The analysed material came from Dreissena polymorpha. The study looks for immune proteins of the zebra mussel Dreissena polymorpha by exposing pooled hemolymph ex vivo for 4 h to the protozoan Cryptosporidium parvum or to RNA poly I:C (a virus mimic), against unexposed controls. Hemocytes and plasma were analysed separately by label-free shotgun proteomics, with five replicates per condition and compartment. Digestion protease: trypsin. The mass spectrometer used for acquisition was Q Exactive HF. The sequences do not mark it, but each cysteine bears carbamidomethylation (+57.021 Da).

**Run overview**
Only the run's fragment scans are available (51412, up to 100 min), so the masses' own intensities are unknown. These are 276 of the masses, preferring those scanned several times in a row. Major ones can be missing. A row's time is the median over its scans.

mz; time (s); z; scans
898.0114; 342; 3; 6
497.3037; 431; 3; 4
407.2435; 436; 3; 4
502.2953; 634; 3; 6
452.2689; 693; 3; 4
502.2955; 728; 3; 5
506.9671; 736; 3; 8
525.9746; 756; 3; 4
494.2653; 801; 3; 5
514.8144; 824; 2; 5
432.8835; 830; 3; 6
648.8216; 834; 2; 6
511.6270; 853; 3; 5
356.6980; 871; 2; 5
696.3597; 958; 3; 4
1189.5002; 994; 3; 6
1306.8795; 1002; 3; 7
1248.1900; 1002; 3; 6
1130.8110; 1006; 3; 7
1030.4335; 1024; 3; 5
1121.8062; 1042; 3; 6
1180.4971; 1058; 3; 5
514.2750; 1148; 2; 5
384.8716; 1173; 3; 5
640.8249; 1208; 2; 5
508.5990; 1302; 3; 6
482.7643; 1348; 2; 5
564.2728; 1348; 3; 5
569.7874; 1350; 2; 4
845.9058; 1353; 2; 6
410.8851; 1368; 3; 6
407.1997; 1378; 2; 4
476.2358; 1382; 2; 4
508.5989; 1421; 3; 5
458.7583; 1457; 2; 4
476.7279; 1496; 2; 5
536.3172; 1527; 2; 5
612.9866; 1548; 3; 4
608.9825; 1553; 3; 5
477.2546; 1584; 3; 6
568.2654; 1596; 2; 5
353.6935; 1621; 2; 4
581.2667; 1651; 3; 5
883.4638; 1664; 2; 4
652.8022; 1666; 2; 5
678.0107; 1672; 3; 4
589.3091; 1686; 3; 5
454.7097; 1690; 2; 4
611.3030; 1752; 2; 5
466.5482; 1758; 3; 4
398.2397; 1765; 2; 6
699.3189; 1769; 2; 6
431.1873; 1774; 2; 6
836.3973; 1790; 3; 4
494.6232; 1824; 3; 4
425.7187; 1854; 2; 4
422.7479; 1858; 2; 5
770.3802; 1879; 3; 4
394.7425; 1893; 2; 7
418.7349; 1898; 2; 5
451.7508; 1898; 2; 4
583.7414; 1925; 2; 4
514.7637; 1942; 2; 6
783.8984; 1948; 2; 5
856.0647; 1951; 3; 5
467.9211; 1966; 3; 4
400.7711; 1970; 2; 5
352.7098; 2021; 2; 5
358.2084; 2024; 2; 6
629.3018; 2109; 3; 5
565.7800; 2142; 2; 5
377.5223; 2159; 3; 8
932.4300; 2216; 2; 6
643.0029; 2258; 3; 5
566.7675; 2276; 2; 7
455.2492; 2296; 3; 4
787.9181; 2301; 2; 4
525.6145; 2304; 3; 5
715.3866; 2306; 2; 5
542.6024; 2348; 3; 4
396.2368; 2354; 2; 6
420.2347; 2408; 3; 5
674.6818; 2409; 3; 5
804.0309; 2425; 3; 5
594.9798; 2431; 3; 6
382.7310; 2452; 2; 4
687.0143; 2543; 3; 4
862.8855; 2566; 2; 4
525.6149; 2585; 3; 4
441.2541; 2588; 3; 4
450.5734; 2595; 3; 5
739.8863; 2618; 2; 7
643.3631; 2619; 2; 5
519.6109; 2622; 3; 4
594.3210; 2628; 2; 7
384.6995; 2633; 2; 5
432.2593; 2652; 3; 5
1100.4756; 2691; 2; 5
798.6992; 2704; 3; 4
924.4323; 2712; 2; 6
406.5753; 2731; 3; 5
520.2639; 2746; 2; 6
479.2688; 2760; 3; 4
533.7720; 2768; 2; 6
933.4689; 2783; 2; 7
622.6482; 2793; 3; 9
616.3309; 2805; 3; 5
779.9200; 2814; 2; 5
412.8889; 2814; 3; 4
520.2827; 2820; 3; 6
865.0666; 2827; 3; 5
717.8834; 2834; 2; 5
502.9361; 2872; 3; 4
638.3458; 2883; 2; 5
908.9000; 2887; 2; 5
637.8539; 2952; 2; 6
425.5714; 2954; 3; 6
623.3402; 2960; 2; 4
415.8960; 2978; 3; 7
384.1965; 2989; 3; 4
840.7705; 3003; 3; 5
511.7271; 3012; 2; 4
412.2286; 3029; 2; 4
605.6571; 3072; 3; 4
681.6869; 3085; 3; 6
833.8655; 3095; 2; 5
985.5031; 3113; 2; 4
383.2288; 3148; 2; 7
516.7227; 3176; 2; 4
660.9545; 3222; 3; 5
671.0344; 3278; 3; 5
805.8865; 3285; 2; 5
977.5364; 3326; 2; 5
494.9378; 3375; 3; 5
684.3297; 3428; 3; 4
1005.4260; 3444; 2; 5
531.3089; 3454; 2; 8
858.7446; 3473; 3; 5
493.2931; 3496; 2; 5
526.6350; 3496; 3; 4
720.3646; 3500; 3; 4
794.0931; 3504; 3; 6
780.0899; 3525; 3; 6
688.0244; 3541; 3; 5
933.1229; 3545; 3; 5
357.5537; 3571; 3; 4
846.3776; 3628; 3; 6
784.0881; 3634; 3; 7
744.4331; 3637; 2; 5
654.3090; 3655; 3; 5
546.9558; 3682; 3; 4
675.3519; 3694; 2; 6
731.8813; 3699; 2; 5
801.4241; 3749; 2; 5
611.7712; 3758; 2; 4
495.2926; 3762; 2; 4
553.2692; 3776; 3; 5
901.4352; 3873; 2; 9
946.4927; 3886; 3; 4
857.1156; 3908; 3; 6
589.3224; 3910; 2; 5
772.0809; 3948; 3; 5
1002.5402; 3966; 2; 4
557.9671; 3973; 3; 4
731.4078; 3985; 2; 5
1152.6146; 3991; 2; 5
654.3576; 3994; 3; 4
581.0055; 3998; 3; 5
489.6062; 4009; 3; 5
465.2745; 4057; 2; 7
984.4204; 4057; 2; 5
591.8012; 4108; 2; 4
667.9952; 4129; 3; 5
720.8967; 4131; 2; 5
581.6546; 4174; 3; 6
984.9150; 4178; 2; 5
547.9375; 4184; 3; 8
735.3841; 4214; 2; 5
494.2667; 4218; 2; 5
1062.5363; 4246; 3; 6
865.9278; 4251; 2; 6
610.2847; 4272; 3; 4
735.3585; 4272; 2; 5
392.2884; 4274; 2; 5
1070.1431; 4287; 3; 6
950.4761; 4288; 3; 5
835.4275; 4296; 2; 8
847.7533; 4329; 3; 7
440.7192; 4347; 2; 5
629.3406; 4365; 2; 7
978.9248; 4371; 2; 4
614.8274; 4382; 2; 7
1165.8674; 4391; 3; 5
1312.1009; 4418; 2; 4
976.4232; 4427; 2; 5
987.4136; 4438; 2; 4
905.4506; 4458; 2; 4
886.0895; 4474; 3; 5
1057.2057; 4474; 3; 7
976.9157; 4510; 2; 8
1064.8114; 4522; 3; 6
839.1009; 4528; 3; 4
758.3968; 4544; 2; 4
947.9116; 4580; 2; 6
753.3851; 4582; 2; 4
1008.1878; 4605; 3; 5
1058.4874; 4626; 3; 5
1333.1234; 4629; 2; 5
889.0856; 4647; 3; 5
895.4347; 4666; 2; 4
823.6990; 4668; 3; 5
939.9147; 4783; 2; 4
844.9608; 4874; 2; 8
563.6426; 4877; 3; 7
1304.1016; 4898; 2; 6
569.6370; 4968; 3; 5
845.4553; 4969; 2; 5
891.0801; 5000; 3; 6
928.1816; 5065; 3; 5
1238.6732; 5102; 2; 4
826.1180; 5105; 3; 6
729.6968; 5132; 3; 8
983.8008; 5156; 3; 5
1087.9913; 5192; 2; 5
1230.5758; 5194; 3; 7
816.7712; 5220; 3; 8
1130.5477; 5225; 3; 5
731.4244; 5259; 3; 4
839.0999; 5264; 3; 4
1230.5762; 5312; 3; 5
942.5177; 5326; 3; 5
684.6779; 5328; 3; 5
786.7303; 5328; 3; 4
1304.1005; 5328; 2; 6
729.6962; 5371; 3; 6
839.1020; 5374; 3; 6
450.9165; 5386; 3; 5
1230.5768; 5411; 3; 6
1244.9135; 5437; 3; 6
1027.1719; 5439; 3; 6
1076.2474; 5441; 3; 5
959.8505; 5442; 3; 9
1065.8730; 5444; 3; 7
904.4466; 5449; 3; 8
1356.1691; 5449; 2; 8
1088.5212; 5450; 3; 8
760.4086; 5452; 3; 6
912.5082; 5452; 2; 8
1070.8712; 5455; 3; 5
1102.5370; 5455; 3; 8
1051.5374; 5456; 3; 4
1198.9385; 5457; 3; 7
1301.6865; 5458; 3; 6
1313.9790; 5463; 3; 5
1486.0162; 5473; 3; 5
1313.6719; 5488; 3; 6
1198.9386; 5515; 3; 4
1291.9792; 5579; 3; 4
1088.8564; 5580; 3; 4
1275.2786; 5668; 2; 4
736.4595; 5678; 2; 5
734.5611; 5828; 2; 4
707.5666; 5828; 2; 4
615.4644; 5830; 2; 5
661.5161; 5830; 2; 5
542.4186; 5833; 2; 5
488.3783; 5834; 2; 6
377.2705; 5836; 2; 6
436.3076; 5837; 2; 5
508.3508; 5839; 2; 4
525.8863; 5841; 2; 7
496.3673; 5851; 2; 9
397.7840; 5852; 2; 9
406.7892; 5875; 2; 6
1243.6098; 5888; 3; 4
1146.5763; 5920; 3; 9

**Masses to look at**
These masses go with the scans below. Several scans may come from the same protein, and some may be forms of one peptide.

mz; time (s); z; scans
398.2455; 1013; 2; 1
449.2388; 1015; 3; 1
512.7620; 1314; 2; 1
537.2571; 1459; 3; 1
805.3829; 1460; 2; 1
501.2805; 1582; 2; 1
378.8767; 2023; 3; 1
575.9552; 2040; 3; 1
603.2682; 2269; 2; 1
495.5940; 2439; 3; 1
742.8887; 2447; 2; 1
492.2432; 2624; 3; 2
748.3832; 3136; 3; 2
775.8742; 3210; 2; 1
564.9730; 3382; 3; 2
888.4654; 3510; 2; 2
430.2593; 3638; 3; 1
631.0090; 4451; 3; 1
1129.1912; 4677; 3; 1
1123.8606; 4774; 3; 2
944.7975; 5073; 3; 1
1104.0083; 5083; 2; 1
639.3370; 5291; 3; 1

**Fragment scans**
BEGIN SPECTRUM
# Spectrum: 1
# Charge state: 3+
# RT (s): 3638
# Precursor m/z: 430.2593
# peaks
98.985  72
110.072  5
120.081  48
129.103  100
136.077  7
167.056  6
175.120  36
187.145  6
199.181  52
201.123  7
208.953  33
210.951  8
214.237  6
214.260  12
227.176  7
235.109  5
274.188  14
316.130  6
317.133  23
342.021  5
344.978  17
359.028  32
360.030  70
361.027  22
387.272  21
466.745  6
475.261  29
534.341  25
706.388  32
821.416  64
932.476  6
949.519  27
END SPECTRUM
Assigned peaks: 175.12 [y1] | 274.19 [y2] | 387.27 [y3] | 534.34 [y4] | 706.39 [y6] | 821.42 [y7] | 949.52 [y8] | 475.26 [y8^2+] | 227.18 [b2] | 466.75 [y8-NH3^2+] | 199.18 [a2] | 120.08 [immonium F]
Sequences that fit:
1. LLIKDGDFLVR, 0.99

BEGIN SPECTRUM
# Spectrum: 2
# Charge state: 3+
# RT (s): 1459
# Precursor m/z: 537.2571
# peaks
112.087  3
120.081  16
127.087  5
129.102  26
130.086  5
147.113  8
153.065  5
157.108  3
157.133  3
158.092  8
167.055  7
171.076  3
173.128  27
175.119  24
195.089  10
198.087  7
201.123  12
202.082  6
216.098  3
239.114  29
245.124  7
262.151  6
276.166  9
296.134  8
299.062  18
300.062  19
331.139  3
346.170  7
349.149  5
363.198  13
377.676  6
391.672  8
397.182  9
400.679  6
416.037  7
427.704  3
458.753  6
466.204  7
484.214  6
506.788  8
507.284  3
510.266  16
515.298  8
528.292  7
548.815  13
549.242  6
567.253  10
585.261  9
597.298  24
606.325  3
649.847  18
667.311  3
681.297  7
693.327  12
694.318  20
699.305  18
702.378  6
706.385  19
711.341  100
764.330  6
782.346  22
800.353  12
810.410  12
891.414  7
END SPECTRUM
Assigned peaks: 175.12 [y1] | 262.15 [y2] | 363.20 [y3] | 510.27 [y4] | 597.30 [y5] | 711.34 [y6] | 810.41 [y7] | 239.11 [b2] | 296.13 [b3] | 397.18 [b4] | 484.21 [b5] | 585.26 [b6] | 699.31 [b7] | 800.35 [b8] | 400.68 [b8^2+] | 157.11 [y1-H2O] | 158.09 [y1-NH3] | 245.12 [y2-NH3] | 346.17 [y3-NH3] | 693.33 [y6-H2O] | 694.32 [y6-NH3] | 466.20 [b5-H2O] | 567.25 [b6-H2O] | 681.30 [b7-H2O] | 782.35 [b8-H2O] | 391.67 [b8-H2O^2+] | 173.13 [int(TV-CO)] | 195.09 [int(HG)] | 198.09 [int(TN-H2O)] | 201.12 [int(TV)] | 202.08 [int(NS)] | 216.10 [int(TN)] | 331.14 [int(NSF-H2O)] | 349.15 [int(NSF)] | 112.09 [immonium R-NH3] | 120.08 [immonium F]
Sequences that fit:
1. THGTSTNTVNSFTSR, 0.99

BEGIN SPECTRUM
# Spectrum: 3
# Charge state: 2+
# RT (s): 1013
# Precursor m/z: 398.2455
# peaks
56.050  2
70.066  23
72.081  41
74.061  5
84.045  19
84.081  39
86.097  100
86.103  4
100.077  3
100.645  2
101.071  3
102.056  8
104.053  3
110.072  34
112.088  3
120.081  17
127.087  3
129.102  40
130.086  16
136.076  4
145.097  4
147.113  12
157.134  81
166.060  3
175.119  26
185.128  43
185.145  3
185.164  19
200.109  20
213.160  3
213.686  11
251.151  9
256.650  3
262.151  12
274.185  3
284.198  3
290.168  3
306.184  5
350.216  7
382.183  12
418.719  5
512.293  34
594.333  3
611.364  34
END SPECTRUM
Assigned peaks: none made
Sequences that fit: none found

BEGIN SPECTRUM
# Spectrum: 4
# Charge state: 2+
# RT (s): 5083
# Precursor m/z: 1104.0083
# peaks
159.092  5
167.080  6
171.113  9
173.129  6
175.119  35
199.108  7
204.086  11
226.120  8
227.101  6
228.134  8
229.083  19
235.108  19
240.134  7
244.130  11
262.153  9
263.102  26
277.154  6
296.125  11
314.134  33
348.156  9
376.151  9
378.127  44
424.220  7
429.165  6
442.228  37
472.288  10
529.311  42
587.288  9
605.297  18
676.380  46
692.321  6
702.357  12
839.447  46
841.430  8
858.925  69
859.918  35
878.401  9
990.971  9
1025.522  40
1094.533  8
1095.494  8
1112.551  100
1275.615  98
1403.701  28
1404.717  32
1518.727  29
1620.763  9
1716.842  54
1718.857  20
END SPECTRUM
Assigned peaks: 175.12 [y1] | 262.15 [y2] | 472.29 [y4] | 529.31 [y5] | 676.38 [y6] | 839.45 [y7] | 1025.52 [y8] | 1112.55 [y9] | 1275.62 [y10] | 1403.70 [y11] | 702.36 [y11^2+] | 1518.73 [y12] | 1716.84 [y14] | 858.93 [y14^2+] | 229.08 [b2] | 376.15 [b3] | 1094.53 [y9-H2O] | 348.16 [a3] | 1095.49 [p-NH3^2+] | 171.11 [int(PT-CO)] | 199.11 [int(PT)] | 235.11 [int(DF-CO)] | 244.13 [int(DK)] | 263.10 [int(DF)] | 296.13 [int(DPT-H2O)] | 314.13 [int(DPT)] | 429.17 [int(DPTD)] | 442.23 [int(PTDK)] | 605.30 [int(PTDKY)] | 159.09 [immonium W]
Sequences that fit:
1. (+42.01)-ADFDPTDKYSWYFGPLSR, 0.99

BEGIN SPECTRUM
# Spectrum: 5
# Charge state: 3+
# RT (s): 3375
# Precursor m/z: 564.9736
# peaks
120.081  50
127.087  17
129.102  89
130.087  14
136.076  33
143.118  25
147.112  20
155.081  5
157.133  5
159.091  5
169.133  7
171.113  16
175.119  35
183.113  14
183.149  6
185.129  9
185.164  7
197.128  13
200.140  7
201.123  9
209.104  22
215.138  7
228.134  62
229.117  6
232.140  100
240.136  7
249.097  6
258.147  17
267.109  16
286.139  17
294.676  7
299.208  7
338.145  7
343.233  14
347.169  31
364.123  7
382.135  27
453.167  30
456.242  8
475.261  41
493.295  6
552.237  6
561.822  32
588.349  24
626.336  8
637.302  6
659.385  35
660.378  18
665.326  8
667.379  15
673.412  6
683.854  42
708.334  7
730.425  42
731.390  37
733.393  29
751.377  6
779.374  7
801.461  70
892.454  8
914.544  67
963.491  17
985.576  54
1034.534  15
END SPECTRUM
Assigned peaks: 175.12 [y1] | 232.14 [y2] | 347.17 [y3] | 475.26 [y4] | 588.35 [y5] | 294.68 [y5^2+] | 659.39 [y6] | 730.43 [y7] | 801.46 [y8] | 914.54 [y9] | 985.58 [y10] | 493.30 [y10^2+] | 561.82 [y11^2+] | 626.34 [y12^2+] | 683.85 [y13^2+] | 733.39 [y14^2+] | 228.13 [b3] | 708.33 [b7] | 779.37 [b8] | 892.45 [b9] | 963.49 [b10] | 1034.53 [b11] | 731.39 [b15^2+] | 751.38 [b16-NH3^2+] | 200.14 [a3] | 143.12 [int(GL-CO)] | 157.13 [int(AL-CO)] | 171.11 [int(GL)] | 185.13 [int(AL)] | 209.10 [int(HA)] | 249.10 [int(EH-H2O)] | 267.11 [int(EH)] | 338.15 [int(EHA)] | 382.14 [int(DEH)]
Sequences that fit:
1. GGLVDEHALAAALKDGR, 0.99

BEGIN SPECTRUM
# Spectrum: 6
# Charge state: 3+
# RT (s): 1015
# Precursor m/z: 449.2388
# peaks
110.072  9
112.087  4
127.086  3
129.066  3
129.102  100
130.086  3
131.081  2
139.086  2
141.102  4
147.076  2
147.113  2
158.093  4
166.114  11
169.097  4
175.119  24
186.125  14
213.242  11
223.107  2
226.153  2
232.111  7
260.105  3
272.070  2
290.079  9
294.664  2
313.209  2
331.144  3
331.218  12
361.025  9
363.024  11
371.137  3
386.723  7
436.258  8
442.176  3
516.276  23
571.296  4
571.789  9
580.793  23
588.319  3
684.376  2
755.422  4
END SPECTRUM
Assigned peaks: 175.12 [y1] | 331.22 [y2] | 166.11 [y2^2+] | 588.32 [y5] | 294.66 [y5^2+] | 386.72 [y7^2+] | 436.26 [y8^2+] | 516.28 [y9^2+] | 580.79 [y10^2+] | 186.13 [b2] | 158.09 [y1-NH3] | 313.21 [y2-H2O] | 571.30 [y5-NH3] | 684.38 [y6-NH3] | 755.42 [y7-NH3] | 571.79 [y10-H2O^2+] | 169.10 [b2-NH3] | 232.11 [int(CV-CO)] | 260.11 [int(CV)] | 272.07 [int(EC-H2O)] | 290.08 [int(EC)] | 331.14 [int(CVA)] | 112.09 [immonium R-NH3]
Sequences that fit:
1. GKECVAIAADRR, 0.99

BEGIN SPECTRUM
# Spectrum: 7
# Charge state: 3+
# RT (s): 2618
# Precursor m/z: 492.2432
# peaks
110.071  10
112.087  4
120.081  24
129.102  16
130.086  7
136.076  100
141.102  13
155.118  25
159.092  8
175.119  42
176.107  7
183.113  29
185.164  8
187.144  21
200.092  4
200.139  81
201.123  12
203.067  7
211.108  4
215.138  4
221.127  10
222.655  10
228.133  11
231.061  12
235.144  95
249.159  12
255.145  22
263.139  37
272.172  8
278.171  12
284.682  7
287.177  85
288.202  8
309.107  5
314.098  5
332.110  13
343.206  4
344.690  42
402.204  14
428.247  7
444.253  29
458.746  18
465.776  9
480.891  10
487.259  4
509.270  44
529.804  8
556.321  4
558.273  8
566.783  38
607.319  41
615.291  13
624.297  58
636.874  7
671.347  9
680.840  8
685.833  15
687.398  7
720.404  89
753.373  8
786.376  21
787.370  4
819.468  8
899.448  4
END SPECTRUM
Assigned peaks: 175.12 [y1] | 288.20 [y2] | 222.66 [y3^2+] | 287.18 [y4^2+] | 344.69 [y5^2+] | 402.20 [y6^2+] | 458.75 [y7^2+] | 509.27 [y8^2+] | 566.78 [y9^2+] | 624.30 [y10^2+] | 680.84 [y11^2+] | 228.13 [b2] | 556.32 [y4-NH3] | 278.17 [y4-H2O^2+] | 671.35 [y5-NH3] | 786.38 [y6-NH3] | 558.27 [y9-NH3^2+] | 615.29 [y10-H2O^2+] | 211.11 [b2-NH3] | 200.14 [a2] | 187.14 [int(TI-CO)] | 203.07 [int(DD-CO)] | 215.14 [int(TI)] | 231.06 [int(DD)] | 314.10 [int(DDT-H2O)] | 332.11 [int(DDT)] | 112.09 [immonium R-NH3]
Sequences that fit:
1. NLDDTIDDERLR, 0.99

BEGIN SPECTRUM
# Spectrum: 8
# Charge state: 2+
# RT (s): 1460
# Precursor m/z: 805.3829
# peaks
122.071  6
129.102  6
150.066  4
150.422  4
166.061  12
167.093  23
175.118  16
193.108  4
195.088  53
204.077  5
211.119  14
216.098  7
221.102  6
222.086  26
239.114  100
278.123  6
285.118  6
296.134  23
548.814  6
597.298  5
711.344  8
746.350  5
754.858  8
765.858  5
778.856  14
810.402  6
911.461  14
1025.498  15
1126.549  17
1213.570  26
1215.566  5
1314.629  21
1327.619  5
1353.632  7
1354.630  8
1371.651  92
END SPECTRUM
The same neutral mass as scan 2, in a different charge state and at about the same time. Shared peaks include scan 2's b2, b3, y1, y5, y6 and y7.
Assigned peaks: 175.12 [y1] | 597.30 [y5] | 711.34 [y6] | 810.40 [y7] | 911.46 [y8] | 1025.50 [y9] | 1126.55 [y10] | 1213.57 [y11] | 1314.63 [y12] | 1371.65 [y13] | 754.86 [y14^2+] | 239.11 [b2] | 296.13 [b3] | 1353.63 [y13-H2O] | 1354.63 [y13-NH3] | 746.35 [y14-NH3^2+] | 221.10 [b2-H2O] | 278.12 [b3-H2O] | 211.12 [a2] | 167.09 [int(HG-CO)] | 195.09 [int(HG)] | 216.10 [int(TN)]
Sequences that fit:
1. THGTSTNTVNSFTSR, 0.99

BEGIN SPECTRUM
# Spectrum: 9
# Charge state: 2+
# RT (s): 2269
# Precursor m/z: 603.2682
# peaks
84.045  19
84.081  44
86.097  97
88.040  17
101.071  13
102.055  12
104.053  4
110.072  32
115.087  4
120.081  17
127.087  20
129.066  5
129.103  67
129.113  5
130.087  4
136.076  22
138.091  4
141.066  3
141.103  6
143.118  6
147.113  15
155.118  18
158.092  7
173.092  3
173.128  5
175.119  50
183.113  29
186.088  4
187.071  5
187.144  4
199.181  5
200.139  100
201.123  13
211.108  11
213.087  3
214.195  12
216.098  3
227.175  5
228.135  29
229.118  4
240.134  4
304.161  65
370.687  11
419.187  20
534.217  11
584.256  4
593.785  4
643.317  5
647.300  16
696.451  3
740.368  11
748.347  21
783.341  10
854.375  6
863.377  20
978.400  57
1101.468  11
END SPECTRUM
Assigned peaks: 175.12 [y1] | 304.16 [y2] | 419.19 [y3] | 534.22 [y4] | 647.30 [y5] | 748.35 [y6] | 863.38 [y7] | 978.40 [y8] | 228.14 [b2] | 158.09 [y1-NH3] | 211.11 [b2-NH3] | 200.14 [a2] | 201.12 [int(LD-CO)] | 229.12 [int(LD)] | 84.05 [immonium E-H2O] | 86.10 [immonium L/I] | 88.04 [immonium D] | 102.06 [immonium E] | 129.11 [immonium R]
Sequences that fit:
1. NLDDTIDDER, 0.99

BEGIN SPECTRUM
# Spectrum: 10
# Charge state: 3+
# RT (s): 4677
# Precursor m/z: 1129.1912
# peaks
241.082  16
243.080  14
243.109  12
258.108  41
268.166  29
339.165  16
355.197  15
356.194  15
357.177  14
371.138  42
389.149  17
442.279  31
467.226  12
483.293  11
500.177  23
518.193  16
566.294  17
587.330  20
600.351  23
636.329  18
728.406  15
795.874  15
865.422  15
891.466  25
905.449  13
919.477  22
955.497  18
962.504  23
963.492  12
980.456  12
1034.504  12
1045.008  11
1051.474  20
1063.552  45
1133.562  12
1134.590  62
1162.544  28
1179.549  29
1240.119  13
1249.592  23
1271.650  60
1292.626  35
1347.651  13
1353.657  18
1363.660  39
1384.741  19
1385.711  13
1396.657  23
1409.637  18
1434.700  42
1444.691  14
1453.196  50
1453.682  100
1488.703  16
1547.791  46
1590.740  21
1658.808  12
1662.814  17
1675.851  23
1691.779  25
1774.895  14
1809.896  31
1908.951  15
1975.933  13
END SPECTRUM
Assigned peaks: 442.28 [y4] | 600.35 [y6] | 728.41 [y7] | 891.47 [y8] | 962.50 [y9] | 1063.55 [y10] | 1134.59 [y11] | 1271.65 [y12] | 636.33 [y12^2+] | 1384.74 [y13] | 1547.79 [y14] | 1662.81 [y15] | 1809.90 [y16] | 905.45 [y16^2+] | 1908.95 [y17] | 1434.70 [y25^2+] | 389.15 [b3] | 518.19 [b4] | 356.19 [y7-NH3^2+] | 243.08 [b2-H2O] | 371.14 [b3-H2O] | 500.18 [b4-H2O] | 243.11 [int(NQ)] | 258.11 [int(QE)] | 268.17 [int(PLG)] | 339.17 [int(QEV-H2O)] | 357.18 [int(QEV)]
Sequences that fit:
1. EMQEVDM(+15.99)NQQEVVFDYLHATAYQGTPLGR, 0.99

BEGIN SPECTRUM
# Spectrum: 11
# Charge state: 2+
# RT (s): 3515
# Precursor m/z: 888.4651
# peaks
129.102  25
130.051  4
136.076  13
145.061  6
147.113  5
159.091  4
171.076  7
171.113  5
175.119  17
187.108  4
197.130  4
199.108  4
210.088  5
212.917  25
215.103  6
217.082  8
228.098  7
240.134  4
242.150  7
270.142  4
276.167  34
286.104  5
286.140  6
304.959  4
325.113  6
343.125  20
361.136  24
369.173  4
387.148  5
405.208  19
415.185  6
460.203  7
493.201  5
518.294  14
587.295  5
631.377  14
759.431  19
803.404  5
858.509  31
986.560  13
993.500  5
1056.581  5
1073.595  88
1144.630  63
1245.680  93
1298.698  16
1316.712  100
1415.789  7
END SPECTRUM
Assigned peaks: 175.12 [y1] | 276.17 [y2] | 405.21 [y3] | 518.29 [y4] | 631.38 [y5] | 759.43 [y6] | 858.51 [y7] | 986.56 [y8] | 1073.60 [y9] | 1144.63 [y10] | 1245.68 [y11] | 1316.71 [y12] | 1415.79 [y13] | 145.06 [b2] | 361.14 [b4] | 460.20 [b5] | 1056.58 [y9-NH3] | 1298.70 [y12-H2O] | 228.10 [b3-H2O] | 343.13 [b4-H2O] | 171.11 [int(VA)] | 187.11 [int(DV-CO)] | 215.10 [int(DV)] | 217.08 [int(TD)] | 242.15 [int(QL)] | 286.14 [int(DVA)]
Sequences that fit:
1. GSTDVATASQVQLLETR, 0.99

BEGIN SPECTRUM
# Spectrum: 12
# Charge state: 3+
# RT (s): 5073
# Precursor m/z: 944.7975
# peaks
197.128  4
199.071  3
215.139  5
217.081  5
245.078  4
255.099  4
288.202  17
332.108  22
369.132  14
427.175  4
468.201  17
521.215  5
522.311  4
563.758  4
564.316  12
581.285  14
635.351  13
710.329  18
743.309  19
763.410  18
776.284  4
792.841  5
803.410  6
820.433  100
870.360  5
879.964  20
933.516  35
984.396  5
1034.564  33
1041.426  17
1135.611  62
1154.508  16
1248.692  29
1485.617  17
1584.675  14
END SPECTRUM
Assigned peaks: 288.20 [y2] | 564.32 [y4] | 635.35 [y5] | 763.41 [y6] | 820.43 [y7] | 933.52 [y8] | 1034.56 [y9] | 1135.61 [y10] | 1248.69 [y11] | 369.13 [b3] | 468.20 [b4] | 581.29 [b5] | 710.33 [b6] | 870.36 [b7] | 984.40 [b9] | 1041.43 [b10] | 521.22 [b10^2+] | 1154.51 [b11] | 1485.62 [b14] | 743.31 [b14^2+] | 1584.68 [b15] | 792.84 [b15^2+] | 803.41 [y7-NH3] | 197.13 [int(IT-H2O)] | 199.07 [int(SE-H2O)] | 215.14 [int(IT)] | 217.08 [int(SE)] | 245.08 [int(ED)] | 332.11 [int(SED)]
Sequences that fit:
1. ACHVLECGGGLSEDVITTIGQAFELR, 0.99

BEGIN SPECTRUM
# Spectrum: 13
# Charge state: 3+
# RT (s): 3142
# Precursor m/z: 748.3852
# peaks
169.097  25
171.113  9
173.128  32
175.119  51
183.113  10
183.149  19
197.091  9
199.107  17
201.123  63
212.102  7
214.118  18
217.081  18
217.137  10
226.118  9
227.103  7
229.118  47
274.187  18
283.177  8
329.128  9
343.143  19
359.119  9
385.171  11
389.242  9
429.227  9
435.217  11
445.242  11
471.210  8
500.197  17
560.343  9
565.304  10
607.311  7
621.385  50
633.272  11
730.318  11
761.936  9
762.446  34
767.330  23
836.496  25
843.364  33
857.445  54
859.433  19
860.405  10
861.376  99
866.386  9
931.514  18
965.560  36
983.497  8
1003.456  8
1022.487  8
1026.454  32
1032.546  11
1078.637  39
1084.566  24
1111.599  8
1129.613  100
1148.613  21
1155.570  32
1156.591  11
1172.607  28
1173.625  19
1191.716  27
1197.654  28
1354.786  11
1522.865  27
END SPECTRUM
Assigned peaks: 175.12 [y1] | 621.39 [y5] | 836.50 [y7] | 965.56 [y8] | 1078.64 [y9] | 1191.72 [y10] | 1354.79 [y11] | 1522.87 [y13] | 761.94 [y13^2+] | 201.12 [b2] | 183.11 [b2-H2O] | 173.13 [a2] | 329.13 [int(CPA)] | 359.12 [int(DNE)] | 445.24 [int(PAYL)]
Sequences that fit:
1. VTDNECPAYLLESKPVLHR at M+2, 0.98

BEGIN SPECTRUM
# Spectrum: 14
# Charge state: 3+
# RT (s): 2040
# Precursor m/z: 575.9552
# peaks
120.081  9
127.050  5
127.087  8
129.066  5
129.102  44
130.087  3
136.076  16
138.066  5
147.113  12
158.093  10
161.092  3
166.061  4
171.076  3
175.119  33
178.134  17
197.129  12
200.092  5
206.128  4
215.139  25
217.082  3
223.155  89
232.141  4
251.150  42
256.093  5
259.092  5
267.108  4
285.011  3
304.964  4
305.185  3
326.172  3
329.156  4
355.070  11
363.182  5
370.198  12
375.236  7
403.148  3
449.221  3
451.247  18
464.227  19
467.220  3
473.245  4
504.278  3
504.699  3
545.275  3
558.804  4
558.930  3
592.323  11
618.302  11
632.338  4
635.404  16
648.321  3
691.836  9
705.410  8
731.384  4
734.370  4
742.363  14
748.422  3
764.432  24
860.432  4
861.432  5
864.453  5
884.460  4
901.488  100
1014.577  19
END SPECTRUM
Assigned peaks: 175.12 [y1] | 375.24 [y3] | 504.28 [y4] | 632.34 [y5] | 648.32 [y10^2+] | 691.84 [y11^2+] | 742.36 [y12^2+] | 158.09 [y1-NH3] | 326.17 [b3-H2O] | 215.14 [a2] | 136.08 [immonium Y]
Sequences that fit:
1. EITSYRDTQQELSR, 0.90

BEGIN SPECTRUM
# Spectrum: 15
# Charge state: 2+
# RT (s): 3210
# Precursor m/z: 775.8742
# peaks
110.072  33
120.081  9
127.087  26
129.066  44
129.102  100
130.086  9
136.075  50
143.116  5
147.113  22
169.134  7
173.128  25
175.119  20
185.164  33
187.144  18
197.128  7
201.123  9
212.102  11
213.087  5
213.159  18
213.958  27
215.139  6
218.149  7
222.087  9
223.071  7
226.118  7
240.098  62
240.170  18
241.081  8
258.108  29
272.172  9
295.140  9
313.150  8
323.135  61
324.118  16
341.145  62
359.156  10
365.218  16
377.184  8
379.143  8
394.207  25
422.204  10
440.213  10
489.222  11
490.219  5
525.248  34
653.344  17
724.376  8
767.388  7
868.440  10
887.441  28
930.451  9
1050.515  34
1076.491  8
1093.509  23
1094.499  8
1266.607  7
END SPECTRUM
Assigned peaks: 147.11 [y1] | 218.15 [y2] | 365.22 [y3] | 525.25 [y4] | 767.39 [y6] | 930.45 [y7] | 1093.51 [y8] | 258.11 [b2] | 359.16 [b3] | 129.10 [y1-H2O] | 130.09 [y1-NH3] | 201.12 [y2-NH3] | 1076.49 [y8-NH3] | 240.10 [b2-H2O] | 241.08 [b2-NH3] | 341.15 [b3-H2O] | 440.21 [b4-H2O] | 379.14 [int(CFA)] | 120.08 [immonium F] | 136.08 [immonium Y]
Sequences that fit:
1. EQTVYYAK(+43.01)CFAK, 0.25

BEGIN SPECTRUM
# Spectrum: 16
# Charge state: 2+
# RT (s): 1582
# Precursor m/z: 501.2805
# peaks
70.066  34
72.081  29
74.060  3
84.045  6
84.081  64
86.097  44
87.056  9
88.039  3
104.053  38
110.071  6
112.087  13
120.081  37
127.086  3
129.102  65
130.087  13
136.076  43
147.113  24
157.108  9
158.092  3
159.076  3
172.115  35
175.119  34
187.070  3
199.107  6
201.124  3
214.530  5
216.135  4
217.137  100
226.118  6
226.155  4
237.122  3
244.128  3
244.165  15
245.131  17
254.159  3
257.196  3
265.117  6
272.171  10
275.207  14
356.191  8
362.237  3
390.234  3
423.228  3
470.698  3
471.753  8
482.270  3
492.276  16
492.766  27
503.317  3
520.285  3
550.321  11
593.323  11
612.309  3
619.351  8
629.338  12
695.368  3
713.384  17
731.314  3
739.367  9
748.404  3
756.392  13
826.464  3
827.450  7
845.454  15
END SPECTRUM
Assigned peaks: 175.12 [y1] | 520.29 [y4] | 619.35 [y5] | 748.40 [y6] | 845.45 [y7] | 423.23 [y7^2+] | 254.16 [b2] | 482.27 [b4] | 629.34 [b5] | 827.45 [b7] | 157.11 [y1-H2O] | 158.09 [y1-NH3] | 356.19 [y3-NH3] | 612.31 [b5-NH3] | 492.28 [p-H2O^2+] | 492.77 [p-NH3^2+] | 70.07 [immonium P] | 72.08 [immonium V] | 74.06 [immonium T] | 84.05 [immonium E-H2O] | 112.09 [immonium R-NH3] | 120.08 [immonium F]
Sequences that fit:
1. RPEVFPTR, 0.99

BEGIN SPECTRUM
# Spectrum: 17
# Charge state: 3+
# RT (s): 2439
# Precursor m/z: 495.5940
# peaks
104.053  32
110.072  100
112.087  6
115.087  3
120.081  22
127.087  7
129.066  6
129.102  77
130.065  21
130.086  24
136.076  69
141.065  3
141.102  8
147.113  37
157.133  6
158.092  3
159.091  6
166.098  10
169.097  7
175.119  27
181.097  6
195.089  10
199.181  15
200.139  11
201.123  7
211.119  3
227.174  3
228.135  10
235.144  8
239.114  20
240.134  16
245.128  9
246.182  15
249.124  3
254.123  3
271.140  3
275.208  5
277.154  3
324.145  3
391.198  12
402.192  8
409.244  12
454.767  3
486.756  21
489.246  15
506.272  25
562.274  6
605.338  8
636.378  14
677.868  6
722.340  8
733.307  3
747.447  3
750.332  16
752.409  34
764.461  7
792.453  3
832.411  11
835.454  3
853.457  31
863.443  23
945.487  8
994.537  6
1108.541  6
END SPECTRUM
Assigned peaks: 147.11 [y1] | 246.18 [y2] | 409.24 [y3] | 636.38 [y5] | 792.45 [y7] | 402.19 [b3] | 750.33 [b6] | 129.10 [y1-H2O] | 130.09 [y1-NH3] | 733.31 [b6-NH3] | 722.34 [a6] | 271.14 [int(GVN)] | 391.20 [int(NLY)] | 562.27 [int(NRYQ)] | 104.05 [immonium M] | 112.09 [immonium R-NH3] | 136.08 [immonium Y]
Sequences that fit:
1. MNRYQGVNLYVK, 0.99

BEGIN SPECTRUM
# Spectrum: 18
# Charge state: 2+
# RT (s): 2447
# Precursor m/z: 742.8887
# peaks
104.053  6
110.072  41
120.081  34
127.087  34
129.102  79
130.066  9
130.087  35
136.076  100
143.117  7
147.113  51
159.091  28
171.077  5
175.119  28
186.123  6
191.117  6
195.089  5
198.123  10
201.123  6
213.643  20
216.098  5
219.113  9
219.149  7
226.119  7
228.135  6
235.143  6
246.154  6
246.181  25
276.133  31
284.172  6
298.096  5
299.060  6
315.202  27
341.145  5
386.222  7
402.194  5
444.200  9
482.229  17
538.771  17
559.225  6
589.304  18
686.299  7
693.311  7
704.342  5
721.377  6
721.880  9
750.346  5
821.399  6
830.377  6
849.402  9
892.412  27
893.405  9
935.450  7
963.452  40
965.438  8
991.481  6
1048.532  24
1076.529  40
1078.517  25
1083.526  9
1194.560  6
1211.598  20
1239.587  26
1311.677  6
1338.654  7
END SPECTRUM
The same neutral mass as scan 17, in a different charge state and at about the same time. Shared peaks include that scan's b3, b6, y1 and y2.
Assigned peaks: 147.11 [y1] | 246.18 [y2] | 402.19 [b3] | 693.31 [b5] | 750.35 [b6] | 849.40 [b7] | 963.45 [b8] | 482.23 [b8^2+] | 1076.53 [b9] | 538.77 [b9^2+] | 1239.59 [b10] | 1338.65 [b11] | 129.10 [y1-H2O] | 130.09 [y1-NH3] | 935.45 [a8] | 1048.53 [a9] | 1211.60 [a10] | 104.05 [immonium M] | 136.08 [immonium Y]
Sequences that fit:
1. MNRYQGVNLYVK, 0.99

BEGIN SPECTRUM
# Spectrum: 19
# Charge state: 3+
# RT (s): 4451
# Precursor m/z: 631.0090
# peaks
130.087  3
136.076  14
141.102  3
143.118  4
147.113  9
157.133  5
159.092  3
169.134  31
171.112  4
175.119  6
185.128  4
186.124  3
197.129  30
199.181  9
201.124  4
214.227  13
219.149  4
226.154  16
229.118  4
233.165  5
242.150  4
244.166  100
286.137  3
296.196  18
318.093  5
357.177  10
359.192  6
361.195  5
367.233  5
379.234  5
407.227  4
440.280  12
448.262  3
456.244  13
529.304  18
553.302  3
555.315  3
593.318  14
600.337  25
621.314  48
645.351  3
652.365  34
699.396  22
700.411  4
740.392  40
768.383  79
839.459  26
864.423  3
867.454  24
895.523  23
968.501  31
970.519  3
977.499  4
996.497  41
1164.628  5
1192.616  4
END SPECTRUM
Assigned peaks: 147.11 [y1] | 244.17 [y2] | 359.19 [y3] | 529.30 [y5] | 600.34 [y6] | 699.40 [y7] | 895.52 [y9] | 448.26 [y9^2+] | 361.20 [b3] | 621.31 [b5] | 768.38 [b6] | 867.45 [b7] | 996.50 [b8] | 1192.62 [b10] | 130.09 [y1-NH3] | 226.15 [y2-H2O] | 593.32 [a5] | 740.39 [a6] | 839.46 [a7] | 968.50 [a8] | 1164.63 [a10] | 143.12 [int(VA-CO)] | 169.13 [int(PV-CO)] | 171.11 [int(VA)] | 197.13 [int(PV)] | 201.12 [int(VE-CO)] | 229.12 [int(VE)] | 242.15 [int(AGL)] | 286.14 [int(GLD)] | 296.20 [int(PVV)] | 357.18 [int(AGLD)] | 367.23 [int(PVVA)] | 136.08 [immonium Y]
Sequences that fit:
1. RFGPYFVEPVVAGLDPK, 0.99

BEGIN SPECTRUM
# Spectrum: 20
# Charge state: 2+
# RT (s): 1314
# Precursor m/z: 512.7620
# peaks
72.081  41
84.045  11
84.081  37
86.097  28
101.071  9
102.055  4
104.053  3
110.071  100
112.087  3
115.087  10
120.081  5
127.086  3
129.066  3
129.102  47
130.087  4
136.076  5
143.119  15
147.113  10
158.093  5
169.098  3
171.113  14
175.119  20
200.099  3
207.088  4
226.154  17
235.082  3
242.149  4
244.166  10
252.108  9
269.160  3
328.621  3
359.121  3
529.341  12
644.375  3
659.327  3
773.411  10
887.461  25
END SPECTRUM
Assigned peaks: 175.12 [y1] | 529.34 [y4] | 644.38 [y5] | 773.41 [y6] | 887.46 [y7] | 252.11 [b2] | 158.09 [y1-NH3] | 235.08 [b2-NH3] | 242.15 [int(LQ)] | 359.12 [int(NED)] | 84.05 [immonium E-H2O] | 86.10 [immonium L/I] | 101.07 [immonium Q] | 102.06 [immonium E] | 110.07 [immonium H] | 112.09 [immonium R-NH3]
Sequences that fit:
1. HNEDLQIR, 0.99

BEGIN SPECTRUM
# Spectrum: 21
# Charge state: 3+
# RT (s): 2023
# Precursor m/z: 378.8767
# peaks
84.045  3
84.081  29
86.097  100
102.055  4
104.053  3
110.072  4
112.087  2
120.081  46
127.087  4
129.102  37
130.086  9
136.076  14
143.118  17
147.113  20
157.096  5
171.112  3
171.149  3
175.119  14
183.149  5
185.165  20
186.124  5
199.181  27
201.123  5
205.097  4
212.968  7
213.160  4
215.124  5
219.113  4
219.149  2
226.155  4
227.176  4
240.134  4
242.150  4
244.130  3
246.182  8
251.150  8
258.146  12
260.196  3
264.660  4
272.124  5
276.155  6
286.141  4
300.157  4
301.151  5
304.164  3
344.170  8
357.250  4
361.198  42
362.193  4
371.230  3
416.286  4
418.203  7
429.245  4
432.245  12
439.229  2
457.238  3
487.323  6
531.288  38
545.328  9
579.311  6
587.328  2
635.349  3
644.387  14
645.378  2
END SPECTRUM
Assigned peaks: 147.11 [y1] | 276.16 [y2] | 432.25 [y4] | 579.31 [y5] | 186.12 [b2] | 301.15 [b3] | 457.24 [b5] | 129.10 [y1-H2O] | 130.09 [y1-NH3] | 258.15 [y2-H2O] | 439.23 [b5-H2O] | 429.25 [a5] | 84.05 [immonium E-H2O] | 84.08 [immonium K-NH3] | 102.06 [immonium E] | 120.08 [immonium F]
Sequences that fit:
1. GKDGVVFGVEK, 0.99

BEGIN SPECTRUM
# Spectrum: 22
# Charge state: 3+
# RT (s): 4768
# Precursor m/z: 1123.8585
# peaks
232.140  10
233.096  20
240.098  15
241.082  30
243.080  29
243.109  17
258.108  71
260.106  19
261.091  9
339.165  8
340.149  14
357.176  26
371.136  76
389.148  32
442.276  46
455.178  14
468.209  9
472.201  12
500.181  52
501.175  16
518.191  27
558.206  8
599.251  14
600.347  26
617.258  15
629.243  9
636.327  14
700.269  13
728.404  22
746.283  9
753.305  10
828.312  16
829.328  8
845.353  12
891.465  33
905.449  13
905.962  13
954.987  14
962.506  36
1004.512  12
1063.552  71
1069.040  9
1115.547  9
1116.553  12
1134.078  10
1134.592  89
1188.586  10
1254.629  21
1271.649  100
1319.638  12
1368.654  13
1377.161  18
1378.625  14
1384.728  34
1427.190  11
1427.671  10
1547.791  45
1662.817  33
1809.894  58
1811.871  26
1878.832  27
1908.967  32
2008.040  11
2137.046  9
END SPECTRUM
Against scan 10, this peptide measures about 16.00 Da lighter. Shared peaks include that scan's y12, y12^2+, y13, y14, y15, y16, y16^2+ and y17.
Assigned peaks: 232.14 [y2] | 442.28 [y4] | 600.35 [y6] | 728.40 [y7] | 891.47 [y8] | 962.51 [y9] | 1063.55 [y10] | 1134.59 [y11] | 1271.65 [y12] | 636.33 [y12^2+] | 1384.73 [y13] | 1547.79 [y14] | 1662.82 [y15] | 1809.89 [y16] | 905.45 [y16^2+] | 1908.97 [y17] | 954.99 [y17^2+] | 2008.04 [y18] | 1004.51 [y18^2+] | 2137.05 [y19] | 1069.04 [y19^2+] | 1319.64 [y23^2+] | 1377.16 [y24^2+] | 261.09 [b2] | 389.15 [b3] | 518.19 [b4] | 617.26 [b5] | 1254.63 [y12-NH3] | 1188.59 [y21-NH3^2+] | 1368.65 [y24-NH3^2+] | 243.08 [b2-H2O] | 371.14 [b3-H2O] | 500.18 [b4-H2O] | 599.25 [b5-H2O] | 233.10 [a2] | 240.10 [int(QE-H2O)] | 243.11 [int(NQ)] | 258.11 [int(QE)] | 260.11 [int(MQ)] | 339.17 [int(QEV-H2O)] | 357.18 [int(QEV)] | 472.20 [int(QEVD)]
Sequences that fit:
1. EMQEVDMNQQEVVFDYLHATAYQGTPLGR, 0.99

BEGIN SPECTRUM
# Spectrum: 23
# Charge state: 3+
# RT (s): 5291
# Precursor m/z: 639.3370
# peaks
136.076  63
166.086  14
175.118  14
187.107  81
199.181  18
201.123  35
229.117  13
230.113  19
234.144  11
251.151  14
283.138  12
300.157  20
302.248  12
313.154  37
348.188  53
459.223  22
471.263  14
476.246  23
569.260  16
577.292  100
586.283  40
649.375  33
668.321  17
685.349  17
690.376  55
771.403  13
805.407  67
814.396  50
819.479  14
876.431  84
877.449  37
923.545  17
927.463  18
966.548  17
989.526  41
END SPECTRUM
Assigned peaks: 234.14 [y2] | 348.19 [y3] | 476.25 [y4] | 577.29 [y5] | 690.38 [y6] | 805.41 [y7] | 876.43 [y8] | 989.53 [y9] | 586.28 [b5] | 685.35 [b6] | 814.40 [b7] | 927.46 [b8] | 166.09 [y3-NH3^2+] | 459.22 [y4-NH3] | 230.11 [y4-NH3^2+] | 569.26 [b5-NH3] | 668.32 [b6-NH3] | 187.11 [a2] | 201.12 [int(VE-CO)] | 229.12 [int(VE)] | 300.16 [int(AVE)]
Sequences that fit:
1. DVEK(+43.01)AVEILADITQNSK, 0.80
2. (+43.01)-DVEKAVEILADITQNSK, 0.10
These differ only in where the modification sits.

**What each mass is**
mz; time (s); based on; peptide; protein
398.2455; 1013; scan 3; unassigned; -
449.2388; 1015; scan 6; GKECVAIAADRR; Proteasome subunit beta (A0A9D4HEI1)
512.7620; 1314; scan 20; HNEDLQIR; SKICH domain-containing protein (A0A9D3YPI9)
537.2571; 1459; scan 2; THGTSTNTVNSFTSR; Mitochondrial-processing peptidase subunit beta (A0A9D4JT09)
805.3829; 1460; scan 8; THGTSTNTVNSFTSR; Mitochondrial-processing peptidase subunit beta (A0A9D4JT09)
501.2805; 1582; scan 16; RPEVFPTR; Mitochondrial-processing peptidase subunit beta (A0A9D4JT09)
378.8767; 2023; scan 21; GKDGVVFGVEK; Proteasome subunit alpha type (A0A9D3YB09)
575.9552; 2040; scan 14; EITSYRDTQQELSR; SKICH domain-containing protein (A0A9D3YPI9)
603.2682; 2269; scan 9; NLDDTIDDER; RRM domain-containing protein (A0A9D4DQB0)
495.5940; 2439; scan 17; MNRYQGVNLYVK; RRM domain-containing protein (A0A9D4DQB0)
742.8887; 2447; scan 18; MNRYQGVNLYVK; RRM domain-containing protein (A0A9D4DQB0)
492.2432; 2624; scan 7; NLDDTIDDERLR; RRM domain-containing protein (A0A9D4DQB0)
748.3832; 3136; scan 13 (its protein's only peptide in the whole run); VTDNECPAYLLESKPVLHR at M+2; Choline transporter-like protein (A0A9D4F5J5) (rests on one peptide)
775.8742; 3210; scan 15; EQTVYYAK(+43.01)CFAK (only a guess); Mitochondrial-processing peptidase subunit beta (A0A9D4JT09), if the peptide is right
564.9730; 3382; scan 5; GGLVDEHALAAALKDGR; C-terminal-binding protein (A0A9D4IWW2)
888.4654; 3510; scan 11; GSTDVATASQVQLLETR; Mitochondrial-processing peptidase subunit beta (A0A9D4JT09)
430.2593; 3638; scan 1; LLIKDGDFLVR; SHC-transforming protein 1 (A0A9D4QTI0)
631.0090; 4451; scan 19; RFGPYFVEPVVAGLDPK; Proteasome subunit beta (A0A9D4HEI1)
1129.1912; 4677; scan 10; EMQEVDM(+15.99)NQQEVVFDYLHATAYQGTPLGR; Mitochondrial-processing peptidase subunit beta (A0A9D4JT09)
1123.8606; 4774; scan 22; EMQEVDMNQQEVVFDYLHATAYQGTPLGR; Mitochondrial-processing peptidase subunit beta (A0A9D4JT09)
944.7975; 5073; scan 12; ACHVLECGGGLSEDVITTIGQAFELR; SHC-transforming protein 1 (A0A9D4QTI0)
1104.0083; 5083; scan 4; (+42.01)-ADFDPTDKYSWYFGPLSR; Adapter molecule Crk (A0A9D4MV96)
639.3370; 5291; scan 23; DVEK(+43.01)AVEILADITQNSK (site uncertain); Mitochondrial-processing peptidase subunit beta (A0A9D4JT09)

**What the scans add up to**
- Scans 1 and 12: 2 peptides of SHC-transforming protein 1 (DPMN_115168, A0A9D4QTI0). These scans cover residues 174-199 and 397-407 of its 482 residues.
- Scans 2, 8, 10, 11, 16, 22 and 23: 5 peptides of Mitochondrial-processing peptidase subunit beta (DPMN_120797, A0A9D4JT09). These scans cover residues 34-50, 140-156, 172-200, 261-268 and 316-330 of its 352 residues. Scan 15 may belong here too.
- Scans 6 and 19: 2 peptides of Proteasome subunit beta (DPMN_057576, A0A9D4HEI1). These scans cover residues 16-27 and 99-115 of its 205 residues.
- Scans 7, 9, 17 and 18: 3 peptides of RRM domain-containing protein (DPMN_183033, A0A9D4DQB0). These scans cover residues 1-24 of its 52 residues.
- Scans 14 and 20: 2 peptides of SKICH domain-containing protein (DPMN_079721, A0A9D3YPI9). These scans cover residues 312-319 and 389-402 of its 943 residues.